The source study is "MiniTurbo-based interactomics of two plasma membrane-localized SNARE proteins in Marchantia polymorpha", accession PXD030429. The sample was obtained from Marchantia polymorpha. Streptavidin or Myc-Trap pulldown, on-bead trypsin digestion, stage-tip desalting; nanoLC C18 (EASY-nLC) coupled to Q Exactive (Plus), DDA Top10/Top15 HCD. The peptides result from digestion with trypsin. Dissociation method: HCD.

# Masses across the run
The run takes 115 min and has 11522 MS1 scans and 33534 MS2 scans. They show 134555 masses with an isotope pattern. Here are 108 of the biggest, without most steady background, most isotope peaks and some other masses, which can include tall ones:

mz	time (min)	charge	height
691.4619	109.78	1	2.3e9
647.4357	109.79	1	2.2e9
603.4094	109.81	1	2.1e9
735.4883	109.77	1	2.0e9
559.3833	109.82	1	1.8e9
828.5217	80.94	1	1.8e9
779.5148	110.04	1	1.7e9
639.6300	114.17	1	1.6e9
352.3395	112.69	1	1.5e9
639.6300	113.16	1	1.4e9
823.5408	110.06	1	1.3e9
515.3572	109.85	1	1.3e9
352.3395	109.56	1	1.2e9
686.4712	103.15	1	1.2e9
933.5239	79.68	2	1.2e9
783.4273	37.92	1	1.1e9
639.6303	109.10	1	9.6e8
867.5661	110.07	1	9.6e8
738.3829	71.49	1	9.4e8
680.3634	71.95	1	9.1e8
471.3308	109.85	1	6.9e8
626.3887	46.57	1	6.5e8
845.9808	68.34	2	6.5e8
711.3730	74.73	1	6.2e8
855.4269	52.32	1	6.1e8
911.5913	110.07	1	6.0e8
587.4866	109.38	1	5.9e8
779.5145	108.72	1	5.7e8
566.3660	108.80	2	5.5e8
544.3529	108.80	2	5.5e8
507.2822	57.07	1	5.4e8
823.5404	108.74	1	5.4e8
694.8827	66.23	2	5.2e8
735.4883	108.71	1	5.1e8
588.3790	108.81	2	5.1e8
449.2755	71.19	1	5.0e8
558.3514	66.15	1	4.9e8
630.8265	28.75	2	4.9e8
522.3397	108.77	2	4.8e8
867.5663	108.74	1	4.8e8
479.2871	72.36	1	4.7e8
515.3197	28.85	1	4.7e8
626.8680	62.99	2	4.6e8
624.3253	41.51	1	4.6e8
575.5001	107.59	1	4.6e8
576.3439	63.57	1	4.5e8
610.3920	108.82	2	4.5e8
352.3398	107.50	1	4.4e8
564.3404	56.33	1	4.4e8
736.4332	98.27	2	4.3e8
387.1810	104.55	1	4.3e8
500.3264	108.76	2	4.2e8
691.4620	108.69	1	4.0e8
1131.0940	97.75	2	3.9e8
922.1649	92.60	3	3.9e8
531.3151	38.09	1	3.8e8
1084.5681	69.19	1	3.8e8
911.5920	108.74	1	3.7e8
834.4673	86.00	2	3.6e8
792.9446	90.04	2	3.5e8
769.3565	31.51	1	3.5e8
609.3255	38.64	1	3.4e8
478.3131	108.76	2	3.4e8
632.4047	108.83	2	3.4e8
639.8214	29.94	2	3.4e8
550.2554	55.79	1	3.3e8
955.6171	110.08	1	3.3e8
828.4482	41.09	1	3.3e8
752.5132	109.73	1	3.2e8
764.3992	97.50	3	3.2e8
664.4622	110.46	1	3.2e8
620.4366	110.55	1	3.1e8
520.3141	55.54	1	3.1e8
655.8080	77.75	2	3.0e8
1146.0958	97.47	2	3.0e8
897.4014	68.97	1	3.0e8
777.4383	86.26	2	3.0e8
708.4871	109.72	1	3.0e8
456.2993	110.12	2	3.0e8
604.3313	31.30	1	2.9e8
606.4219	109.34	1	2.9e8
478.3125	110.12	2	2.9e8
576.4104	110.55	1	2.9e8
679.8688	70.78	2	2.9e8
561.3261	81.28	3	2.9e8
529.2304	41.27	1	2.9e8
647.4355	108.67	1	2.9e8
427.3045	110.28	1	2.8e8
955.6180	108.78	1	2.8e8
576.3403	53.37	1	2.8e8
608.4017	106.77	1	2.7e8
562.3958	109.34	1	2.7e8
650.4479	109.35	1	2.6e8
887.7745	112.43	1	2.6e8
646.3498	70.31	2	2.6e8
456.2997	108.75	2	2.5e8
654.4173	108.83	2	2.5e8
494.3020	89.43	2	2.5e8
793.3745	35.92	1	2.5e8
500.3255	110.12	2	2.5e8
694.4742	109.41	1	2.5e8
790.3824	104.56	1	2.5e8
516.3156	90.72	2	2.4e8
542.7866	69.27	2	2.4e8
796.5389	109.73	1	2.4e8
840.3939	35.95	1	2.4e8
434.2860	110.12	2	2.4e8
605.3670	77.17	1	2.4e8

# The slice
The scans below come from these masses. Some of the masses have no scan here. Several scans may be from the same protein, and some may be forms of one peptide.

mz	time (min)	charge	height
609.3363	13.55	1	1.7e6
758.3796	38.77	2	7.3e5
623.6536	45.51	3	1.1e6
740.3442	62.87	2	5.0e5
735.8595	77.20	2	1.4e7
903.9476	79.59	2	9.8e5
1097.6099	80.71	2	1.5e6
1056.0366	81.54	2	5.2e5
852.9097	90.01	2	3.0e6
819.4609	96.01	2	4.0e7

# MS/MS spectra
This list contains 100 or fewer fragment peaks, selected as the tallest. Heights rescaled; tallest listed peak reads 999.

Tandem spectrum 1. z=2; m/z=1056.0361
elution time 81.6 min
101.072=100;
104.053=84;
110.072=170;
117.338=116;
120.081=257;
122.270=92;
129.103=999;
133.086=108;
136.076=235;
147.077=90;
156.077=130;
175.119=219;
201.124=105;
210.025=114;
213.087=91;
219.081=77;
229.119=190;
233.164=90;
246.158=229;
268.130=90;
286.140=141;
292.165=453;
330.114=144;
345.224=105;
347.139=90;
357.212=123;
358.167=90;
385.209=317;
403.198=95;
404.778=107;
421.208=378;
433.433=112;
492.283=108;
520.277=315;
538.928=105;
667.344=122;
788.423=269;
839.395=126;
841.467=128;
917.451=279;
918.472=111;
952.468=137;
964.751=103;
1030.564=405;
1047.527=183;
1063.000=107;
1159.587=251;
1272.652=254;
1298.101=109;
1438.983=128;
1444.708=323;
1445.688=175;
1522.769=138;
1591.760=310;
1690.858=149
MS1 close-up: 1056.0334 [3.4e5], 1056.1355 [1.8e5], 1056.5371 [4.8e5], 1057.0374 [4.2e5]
Sequence: YKEVFGDLELESNELVAR (prob. 99%)
Source protein: Uncharacterized protein (AXG93_1335s1110, A0A176W683)
Assigned peaks: immonium F at 120.081 | immonium Y at 136.076 | y1 at 175.119 | int. EV-CO at 201.124 | int. EV at 229.119 | y2 at 246.158 | int. GDL at 286.140 | b2 at 292.165 | y3 at 345.224 | int. KEV at 357.212 | b3-H2O at 403.198 | b3 at 421.208 | a4 at 492.283 | b4 at 520.277 | b5 at 667.344 | y7 at 788.423 | b7 at 839.395 | y8 at 917.451 | b8 at 952.468 | y9 at 1030.564 | parent-NH3(2+) at 1047.527 | y10 at 1159.587 | y13 at 1444.708 | y15 at 1690.858

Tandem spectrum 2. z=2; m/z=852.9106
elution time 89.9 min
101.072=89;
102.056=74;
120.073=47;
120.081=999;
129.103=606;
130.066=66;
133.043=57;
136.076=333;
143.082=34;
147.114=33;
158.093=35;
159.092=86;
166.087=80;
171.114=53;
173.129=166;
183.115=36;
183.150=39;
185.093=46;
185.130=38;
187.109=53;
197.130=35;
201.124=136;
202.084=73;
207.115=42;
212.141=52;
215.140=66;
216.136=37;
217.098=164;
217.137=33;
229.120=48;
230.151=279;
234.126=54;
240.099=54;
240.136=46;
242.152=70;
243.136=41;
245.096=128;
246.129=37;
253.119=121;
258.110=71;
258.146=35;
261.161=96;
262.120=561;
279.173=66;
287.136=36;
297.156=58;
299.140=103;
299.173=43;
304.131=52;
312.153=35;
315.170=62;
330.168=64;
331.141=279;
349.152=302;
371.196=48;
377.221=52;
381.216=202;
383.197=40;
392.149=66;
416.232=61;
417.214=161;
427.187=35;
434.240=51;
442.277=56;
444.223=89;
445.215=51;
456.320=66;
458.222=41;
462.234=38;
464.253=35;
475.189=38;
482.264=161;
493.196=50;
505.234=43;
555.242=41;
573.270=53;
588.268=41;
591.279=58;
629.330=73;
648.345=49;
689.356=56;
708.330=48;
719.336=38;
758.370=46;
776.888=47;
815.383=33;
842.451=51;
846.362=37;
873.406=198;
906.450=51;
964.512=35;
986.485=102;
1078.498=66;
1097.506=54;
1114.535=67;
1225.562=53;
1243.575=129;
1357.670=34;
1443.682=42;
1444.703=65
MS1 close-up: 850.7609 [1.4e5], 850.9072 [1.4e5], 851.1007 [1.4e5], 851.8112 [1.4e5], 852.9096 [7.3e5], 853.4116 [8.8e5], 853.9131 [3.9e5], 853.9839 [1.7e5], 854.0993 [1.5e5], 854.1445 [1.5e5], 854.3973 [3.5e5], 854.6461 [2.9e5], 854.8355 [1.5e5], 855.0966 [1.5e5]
Sequence: FNSLEQIDEFTKSF (prob. 99%)
Source protein: Cytochrome b559 subunit alpha (psbE, P06851)
Assigned peaks: immonium Q at 101.072 | immonium E at 102.056 | immonium F at 120.081 | y1 at 166.087 | int. SL-CO at 173.129 | int. SL-H2O at 183.115 | int. SL at 201.124 | int. NS at 202.084 | int. TK-H2O at 212.141 | int. LE-CO at 215.140 | int. KS at 216.136 | int. ID at 229.120 | int. TK at 230.151 | a2 at 234.126 | int. EQ-H2O at 240.099 | int. QI at 242.152 | int. LE at 243.136 | b2-NH3 at 245.096 | y2 at 253.119 | int. EQ at 258.110 | b2 at 262.120 | int. SLE-H2O at 312.153 | int. SLE at 330.168 | b3-H2O at 331.141 | b3 at 349.152 | int. LEQ at 371.196 | int. FTK at 377.221 | y3 at 381.216 | int. DEF at 392.149 | a4 at 434.240 | b4-H2O at 444.223 | b4-NH3 at 445.215 | int. SLEQ at 458.222 | b4 at 462.234 | y4-H2O at 464.253 | y4 at 482.264 | int. DEFT at 493.196 | int. IDEF at 505.234 | b5-H2O at 573.270 | b5 at 591.279 | y5 at 629.330 | b6 at 719.336 | y6 at 758.370 | b7-NH3 at 815.383 | y7 at 873.406 | y8 at 986.485 | y9-NH3 at 1097.506 | y9 at 1114.535 | y10-H2O at 1225.562 | y10 at 1243.575 | y12 at 1443.682

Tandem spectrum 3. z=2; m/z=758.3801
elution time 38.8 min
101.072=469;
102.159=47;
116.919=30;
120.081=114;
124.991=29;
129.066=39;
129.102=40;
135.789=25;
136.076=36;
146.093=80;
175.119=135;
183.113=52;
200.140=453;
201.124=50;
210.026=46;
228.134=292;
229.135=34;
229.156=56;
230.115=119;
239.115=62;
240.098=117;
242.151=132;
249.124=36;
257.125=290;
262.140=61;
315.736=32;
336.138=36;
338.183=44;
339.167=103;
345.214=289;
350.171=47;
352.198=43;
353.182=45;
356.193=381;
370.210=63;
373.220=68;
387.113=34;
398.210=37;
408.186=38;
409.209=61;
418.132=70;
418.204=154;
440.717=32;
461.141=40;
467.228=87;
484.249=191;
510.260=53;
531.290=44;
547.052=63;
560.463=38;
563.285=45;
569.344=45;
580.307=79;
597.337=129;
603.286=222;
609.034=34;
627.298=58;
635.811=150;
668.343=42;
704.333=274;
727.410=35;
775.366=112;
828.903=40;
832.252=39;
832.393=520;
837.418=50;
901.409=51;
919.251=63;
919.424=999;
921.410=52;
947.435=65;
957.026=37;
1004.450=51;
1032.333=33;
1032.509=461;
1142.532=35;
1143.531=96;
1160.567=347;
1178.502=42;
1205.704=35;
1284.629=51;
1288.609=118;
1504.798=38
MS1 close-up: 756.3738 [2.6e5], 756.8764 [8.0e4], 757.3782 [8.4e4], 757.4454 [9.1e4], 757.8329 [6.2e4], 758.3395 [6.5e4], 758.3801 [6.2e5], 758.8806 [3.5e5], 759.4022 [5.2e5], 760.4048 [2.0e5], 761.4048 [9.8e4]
Sequence: NLQQLSGATGQGGER (prob. 99%)
Source protein: Uncharacterized protein (AXG93_1335s1110, A0A176W683)
Assigned peaks: immonium Q at 101.072 | int. GA at 129.066 | y1 at 175.119 | int. LS-H2O at 183.113 | a2 at 200.140 | int. LS at 201.124 | b2 at 228.134 | int. GAT at 230.115 | int. LQ at 242.151 | int. QQ at 257.125 | b3-H2O at 338.183 | b3-NH3 at 339.167 | b3 at 356.193 | int. LQQ at 370.210 | y9-NH3(2+) at 408.186 | y4 at 418.204 | b4-NH3 at 467.228 | b4 at 484.249 | a5 at 569.344 | b5-NH3 at 580.307 | b5 at 597.337 | y6 at 603.286 | y13-H2O(2+) at 635.811 | y7 at 704.333 | y8 at 775.366 | y9 at 832.393 | y10-H2O at 901.409 | y10 at 919.424 | y11 at 1032.509 | y12-NH3 at 1143.531 | y12 at 1160.567

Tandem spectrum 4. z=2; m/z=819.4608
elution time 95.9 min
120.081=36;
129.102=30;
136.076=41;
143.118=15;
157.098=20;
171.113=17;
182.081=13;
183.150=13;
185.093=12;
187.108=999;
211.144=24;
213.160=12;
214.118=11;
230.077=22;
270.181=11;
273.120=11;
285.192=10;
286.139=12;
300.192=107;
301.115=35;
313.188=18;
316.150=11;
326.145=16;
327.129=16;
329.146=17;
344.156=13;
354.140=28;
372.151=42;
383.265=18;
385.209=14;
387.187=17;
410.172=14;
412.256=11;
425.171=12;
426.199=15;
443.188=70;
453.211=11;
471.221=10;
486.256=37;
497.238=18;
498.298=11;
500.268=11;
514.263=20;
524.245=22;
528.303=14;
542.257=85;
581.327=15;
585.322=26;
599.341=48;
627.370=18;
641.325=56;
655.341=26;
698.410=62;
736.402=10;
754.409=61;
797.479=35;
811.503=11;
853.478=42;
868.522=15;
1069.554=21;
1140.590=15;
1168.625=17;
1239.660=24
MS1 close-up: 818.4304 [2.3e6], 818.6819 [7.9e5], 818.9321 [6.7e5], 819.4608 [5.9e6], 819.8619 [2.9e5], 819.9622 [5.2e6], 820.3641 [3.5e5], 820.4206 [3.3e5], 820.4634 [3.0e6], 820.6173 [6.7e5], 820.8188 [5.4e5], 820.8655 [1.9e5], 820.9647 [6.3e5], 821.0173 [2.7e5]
Sequence: no reliable match

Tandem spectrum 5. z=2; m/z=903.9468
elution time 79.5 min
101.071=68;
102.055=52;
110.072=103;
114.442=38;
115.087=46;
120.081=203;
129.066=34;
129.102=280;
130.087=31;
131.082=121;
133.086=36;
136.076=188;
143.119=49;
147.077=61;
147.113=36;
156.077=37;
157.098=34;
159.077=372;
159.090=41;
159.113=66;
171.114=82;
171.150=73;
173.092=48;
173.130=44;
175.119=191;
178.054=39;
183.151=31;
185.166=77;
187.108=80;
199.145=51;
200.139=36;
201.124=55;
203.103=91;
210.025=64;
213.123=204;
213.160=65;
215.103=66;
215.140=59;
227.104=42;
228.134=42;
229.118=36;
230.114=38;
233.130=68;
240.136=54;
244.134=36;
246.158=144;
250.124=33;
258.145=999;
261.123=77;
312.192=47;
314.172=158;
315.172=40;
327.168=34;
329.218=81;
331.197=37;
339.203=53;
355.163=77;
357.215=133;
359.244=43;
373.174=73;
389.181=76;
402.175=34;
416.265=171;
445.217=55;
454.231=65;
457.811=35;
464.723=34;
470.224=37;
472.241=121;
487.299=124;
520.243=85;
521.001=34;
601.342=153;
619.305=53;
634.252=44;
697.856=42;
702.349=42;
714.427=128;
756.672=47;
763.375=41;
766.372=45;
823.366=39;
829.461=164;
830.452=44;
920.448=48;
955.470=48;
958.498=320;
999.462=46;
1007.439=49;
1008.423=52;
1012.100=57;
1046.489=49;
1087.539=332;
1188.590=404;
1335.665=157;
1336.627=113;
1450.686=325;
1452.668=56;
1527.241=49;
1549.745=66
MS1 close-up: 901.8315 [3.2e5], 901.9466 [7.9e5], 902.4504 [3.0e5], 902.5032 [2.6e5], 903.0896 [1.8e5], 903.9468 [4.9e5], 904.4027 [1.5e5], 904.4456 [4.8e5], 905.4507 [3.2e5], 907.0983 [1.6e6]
Sequence: SAVVDFTEEDLNAGLAR (prob. 99%)
Source protein: Uncharacterized protein (AXG93_3426s1170, A0A176VC39)
Assigned peaks: int. AG-CO at 101.071 | immonium E at 102.055 | immonium F at 120.081 | int. AG at 129.066 | a2 at 131.082 | int. AV-CO at 143.119 | b2 at 159.077 | int. AV at 171.114 | int. VV-CO at 171.150 | y1 at 175.119 | int. VD-CO at 187.108 | int. VV at 199.145 | int. LN-CO at 200.139 | int. DL-CO at 201.124 | int. VD at 215.103 | int. LN at 228.134 | int. DL at 229.118 | b3-H2O at 240.136 | y2 at 246.158 | b3 at 258.145 | int. VVD at 314.172 | a4 at 329.218 | b4-H2O at 339.203 | b4 at 357.215 | y3 at 359.244 | y4 at 416.265 | b5-H2O at 454.231 | b5 at 472.241 | y5 at 487.299 | y6 at 601.342 | b6 at 619.305 | b7-H2O at 702.349 | y7 at 714.427 | y14-H2O(2+) at 766.372 | y8 at 829.461 | y9 at 958.498 | y10 at 1087.539 | y11 at 1188.590 | y12 at 1335.665 | y13 at 1450.686 | y14 at 1549.745

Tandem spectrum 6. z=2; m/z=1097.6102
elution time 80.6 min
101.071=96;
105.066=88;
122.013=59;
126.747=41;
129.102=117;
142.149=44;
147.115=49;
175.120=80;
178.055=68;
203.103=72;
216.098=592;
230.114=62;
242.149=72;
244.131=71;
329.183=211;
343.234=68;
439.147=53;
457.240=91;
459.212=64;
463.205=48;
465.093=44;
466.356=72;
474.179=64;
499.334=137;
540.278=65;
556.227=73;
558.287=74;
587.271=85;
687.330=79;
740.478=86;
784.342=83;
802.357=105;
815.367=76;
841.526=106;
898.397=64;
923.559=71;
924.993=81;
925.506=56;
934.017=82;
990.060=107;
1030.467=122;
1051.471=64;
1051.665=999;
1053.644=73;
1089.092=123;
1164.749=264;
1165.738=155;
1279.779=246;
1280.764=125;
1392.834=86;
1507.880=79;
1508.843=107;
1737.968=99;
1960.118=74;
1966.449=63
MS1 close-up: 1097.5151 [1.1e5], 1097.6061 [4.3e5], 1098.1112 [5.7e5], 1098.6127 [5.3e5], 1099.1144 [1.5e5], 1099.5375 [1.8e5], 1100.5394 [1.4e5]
Sequence: no reliable match

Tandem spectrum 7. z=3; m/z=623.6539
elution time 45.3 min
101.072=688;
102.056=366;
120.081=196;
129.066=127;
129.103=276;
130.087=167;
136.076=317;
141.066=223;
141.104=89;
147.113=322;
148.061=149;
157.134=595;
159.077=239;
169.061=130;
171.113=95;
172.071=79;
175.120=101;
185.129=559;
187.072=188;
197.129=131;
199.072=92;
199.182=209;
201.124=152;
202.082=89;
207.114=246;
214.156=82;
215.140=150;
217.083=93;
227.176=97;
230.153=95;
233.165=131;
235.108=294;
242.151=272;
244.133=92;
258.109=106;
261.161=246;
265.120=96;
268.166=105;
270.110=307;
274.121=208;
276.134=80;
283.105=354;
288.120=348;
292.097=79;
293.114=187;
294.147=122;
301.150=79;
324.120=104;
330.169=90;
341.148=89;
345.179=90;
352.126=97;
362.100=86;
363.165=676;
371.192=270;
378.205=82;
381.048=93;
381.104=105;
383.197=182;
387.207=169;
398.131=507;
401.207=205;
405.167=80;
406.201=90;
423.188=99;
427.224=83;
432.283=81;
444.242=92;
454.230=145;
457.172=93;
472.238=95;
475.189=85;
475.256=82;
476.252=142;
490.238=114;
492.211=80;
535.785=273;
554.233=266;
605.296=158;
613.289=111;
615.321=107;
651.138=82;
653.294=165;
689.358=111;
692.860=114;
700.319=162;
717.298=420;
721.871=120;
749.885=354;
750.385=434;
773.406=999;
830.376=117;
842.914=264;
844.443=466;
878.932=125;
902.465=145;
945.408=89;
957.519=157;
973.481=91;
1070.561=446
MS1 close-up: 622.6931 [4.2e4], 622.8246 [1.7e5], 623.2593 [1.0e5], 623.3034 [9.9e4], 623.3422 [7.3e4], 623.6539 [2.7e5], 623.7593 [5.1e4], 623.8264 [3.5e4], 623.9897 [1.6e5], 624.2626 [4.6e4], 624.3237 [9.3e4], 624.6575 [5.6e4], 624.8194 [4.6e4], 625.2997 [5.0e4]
Sequence: LAGEGGGGSLPAGGVVDRGDK (prob. 90%)
Source protein: Uncharacterized protein (AXG93_1335s1110, A0A176W683)
Assigned peaks: immonium E at 102.056 | y1-H2O at 129.103 | y1-NH3 at 130.087 | y1 at 147.113 | a2 at 157.134 | int. GGG at 172.071 | b2 at 185.129 | int. GGS at 202.082 | a3 at 214.156 | b3 at 242.151 | y2-H2O at 244.133 | int. AGE at 258.109 | y3-H2O at 301.150 | y6(2+) at 345.179 | b4 at 371.192 | y4 at 475.256 | y11(2+) at 535.785 | y6 at 689.358 | y15(2+) at 692.860 | y17(2+) at 749.885 | y17(2+) 13C at 750.385 | y19(2+) at 842.914 | y9 at 902.465 | y11 at 1070.561
Probably co-isolated: ASELAPEDATLK (2+, m/z 622.82): b2 at 159.077 | b3 at 288.120 | y4 at 432.283 | b5 at 472.238 | y7 at 773.406 | y8 at 844.443 | y9 at 957.519

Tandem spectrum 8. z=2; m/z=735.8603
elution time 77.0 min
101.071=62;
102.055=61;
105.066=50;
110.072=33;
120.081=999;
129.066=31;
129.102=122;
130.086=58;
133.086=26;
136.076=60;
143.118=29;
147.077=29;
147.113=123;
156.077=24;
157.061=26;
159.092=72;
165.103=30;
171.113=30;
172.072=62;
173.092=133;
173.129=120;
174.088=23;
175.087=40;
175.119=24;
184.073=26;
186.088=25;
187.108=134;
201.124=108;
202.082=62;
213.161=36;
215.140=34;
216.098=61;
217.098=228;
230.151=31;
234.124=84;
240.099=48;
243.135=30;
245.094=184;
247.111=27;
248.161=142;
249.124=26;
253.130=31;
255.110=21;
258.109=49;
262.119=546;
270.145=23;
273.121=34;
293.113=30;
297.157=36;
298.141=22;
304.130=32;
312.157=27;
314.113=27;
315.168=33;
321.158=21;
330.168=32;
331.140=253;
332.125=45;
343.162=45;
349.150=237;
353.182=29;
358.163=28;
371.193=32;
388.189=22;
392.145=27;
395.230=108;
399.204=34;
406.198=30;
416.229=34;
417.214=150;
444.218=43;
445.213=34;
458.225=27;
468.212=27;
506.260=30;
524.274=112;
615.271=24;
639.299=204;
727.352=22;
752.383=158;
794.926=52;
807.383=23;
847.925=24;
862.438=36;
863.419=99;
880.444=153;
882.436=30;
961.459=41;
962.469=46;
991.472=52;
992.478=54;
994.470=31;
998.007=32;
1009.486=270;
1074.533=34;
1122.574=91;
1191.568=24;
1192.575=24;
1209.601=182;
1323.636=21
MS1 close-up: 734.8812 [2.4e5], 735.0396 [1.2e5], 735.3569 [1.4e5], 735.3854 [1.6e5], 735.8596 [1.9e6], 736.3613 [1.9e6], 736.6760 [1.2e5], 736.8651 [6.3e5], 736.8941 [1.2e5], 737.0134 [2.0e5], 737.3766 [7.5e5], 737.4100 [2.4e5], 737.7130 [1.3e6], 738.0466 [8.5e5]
Compared with scan 2, this peptide measures about 234.10 Da lighter. Recurring here: that scan's b2 and b3. Moved by the same mass: that scan's y3 to 147.113 (y1 here), y4 to 248.161 (y2 here), y5 to 395.230 (y3 here), y6 to 524.274 (y4 here), y7 to 639.299 (y5 here).
Sequence: FNSLEQIDEFTK (prob. 99%)
Source protein: Cytochrome b559 subunit alpha (psbE, P06851)
Assigned peaks: immonium Q at 101.071 | immonium E at 102.055 | immonium F at 120.081 | y1-H2O at 129.102 | y1-NH3 at 130.086 | y1 at 147.113 | int. SL-CO at 173.129 | int. NS-CO at 174.088 | int. NS-H2O at 184.073 | int. SL at 201.124 | int. NS at 202.082 | int. LE-CO at 215.140 | y2-H2O at 230.151 | a2 at 234.124 | int. EQ-H2O at 240.099 | int. LE at 243.135 | b2-NH3 at 245.094 | y2 at 248.161 | int. FT at 249.124 | int. EQ at 258.109 | b2 at 262.119 | int. NSL-H2O at 297.157 | int. SLE-H2O at 312.157 | int. NSL at 315.168 | a3 at 321.158 | int. SLE at 330.168 | b3-H2O at 331.140 | b3-NH3 at 332.125 | b3 at 349.150 | int. LEQ-H2O at 353.182 | int. IDE at 358.163 | int. LEQ at 371.193 | int. DEF at 392.145 | y3 at 395.230 | b4-NH3 at 445.213 | int. SLEQ at 458.225 | y4-H2O at 506.260 | y4 at 524.274 | y5 at 639.299 | parent-NH3(2+) at 727.352 | y6 at 752.383 | y7-H2O at 862.438 | y7-NH3 at 863.419 | y7 at 880.444 | y8-H2O at 991.472 | y8-H2O 13C at 992.478 | y8 at 1009.486 | y9 at 1122.574 | y10-NH3 at 1192.575 | y10 at 1209.601 | y11 at 1323.636

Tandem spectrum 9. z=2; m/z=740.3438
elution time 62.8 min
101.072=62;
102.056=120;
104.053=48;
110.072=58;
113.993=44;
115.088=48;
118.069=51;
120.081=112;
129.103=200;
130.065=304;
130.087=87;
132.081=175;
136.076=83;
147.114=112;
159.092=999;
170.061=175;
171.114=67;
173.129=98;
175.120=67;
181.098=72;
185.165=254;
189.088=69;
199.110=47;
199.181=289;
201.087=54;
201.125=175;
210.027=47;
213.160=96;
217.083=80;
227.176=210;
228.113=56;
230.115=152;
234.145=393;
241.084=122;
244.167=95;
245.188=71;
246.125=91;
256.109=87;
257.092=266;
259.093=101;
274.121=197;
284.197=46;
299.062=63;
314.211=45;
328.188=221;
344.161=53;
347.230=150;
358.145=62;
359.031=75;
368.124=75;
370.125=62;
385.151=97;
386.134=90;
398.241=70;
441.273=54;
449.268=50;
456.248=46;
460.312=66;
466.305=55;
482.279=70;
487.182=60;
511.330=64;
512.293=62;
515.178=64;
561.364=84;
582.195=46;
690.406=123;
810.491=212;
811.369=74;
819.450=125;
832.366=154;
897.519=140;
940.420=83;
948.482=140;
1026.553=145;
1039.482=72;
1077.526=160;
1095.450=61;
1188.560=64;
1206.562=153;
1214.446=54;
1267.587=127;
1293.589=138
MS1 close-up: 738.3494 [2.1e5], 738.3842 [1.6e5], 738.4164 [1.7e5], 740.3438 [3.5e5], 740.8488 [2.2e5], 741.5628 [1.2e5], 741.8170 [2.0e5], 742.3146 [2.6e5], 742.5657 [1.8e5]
Sequence: WSEEEEETLISK (prob. 99%)
Source protein: Uncharacterized protein (AXG93_1335s1110, A0A176W683)
Assigned peaks: immonium E at 102.056 | y1-H2O at 129.103 | y1-NH3 at 130.087 | y1 at 147.114 | immonium W at 159.092 | y2 at 234.145 | a2 at 246.125 | b2-H2O at 256.109 | b2 at 274.121 | int. LIS at 314.211 | y3 at 347.230 | b3-H2O at 385.151 | y4 at 460.312 | y5 at 561.364 | y6 at 690.406 | y7 at 819.450 | y8 at 948.482 | y9 at 1077.526 | y10-H2O at 1188.560 | y10 at 1206.562 | y11 at 1293.589

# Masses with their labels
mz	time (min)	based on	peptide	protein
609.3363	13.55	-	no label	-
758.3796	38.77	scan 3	NLQQLSGATGQGGER	Uncharacterized protein (A0A176W683)
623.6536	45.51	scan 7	LAGEGGGGSLPAGGVVDRGDK	Uncharacterized protein (A0A176W683)
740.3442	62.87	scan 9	WSEEEEETLISK	Uncharacterized protein (A0A176W683)
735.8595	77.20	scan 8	FNSLEQIDEFTK	psbE
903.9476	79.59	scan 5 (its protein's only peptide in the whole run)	SAVVDFTEEDLNAGLAR	Uncharacterized protein (A0A176VC39) (rests on one peptide)
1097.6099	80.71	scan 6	no label	-
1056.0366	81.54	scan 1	YKEVFGDLELESNELVAR	Uncharacterized protein (A0A176W683)
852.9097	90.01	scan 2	FNSLEQIDEFTKSF	psbE
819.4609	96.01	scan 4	no label	-

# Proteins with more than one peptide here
- Scans 1, 3, 7 and 9: 4 peptides of Uncharacterized protein (AXG93_1335s1110, A0A176W683). These scans cover residues 49-60, 156-173, 211-231 and 443-457 of its 556 residues.
- Scans 2 and 8: 2 peptides of Cytochrome b559 subunit alpha (psbE, P06851). These scans cover residues 70-83 of its 83 residues.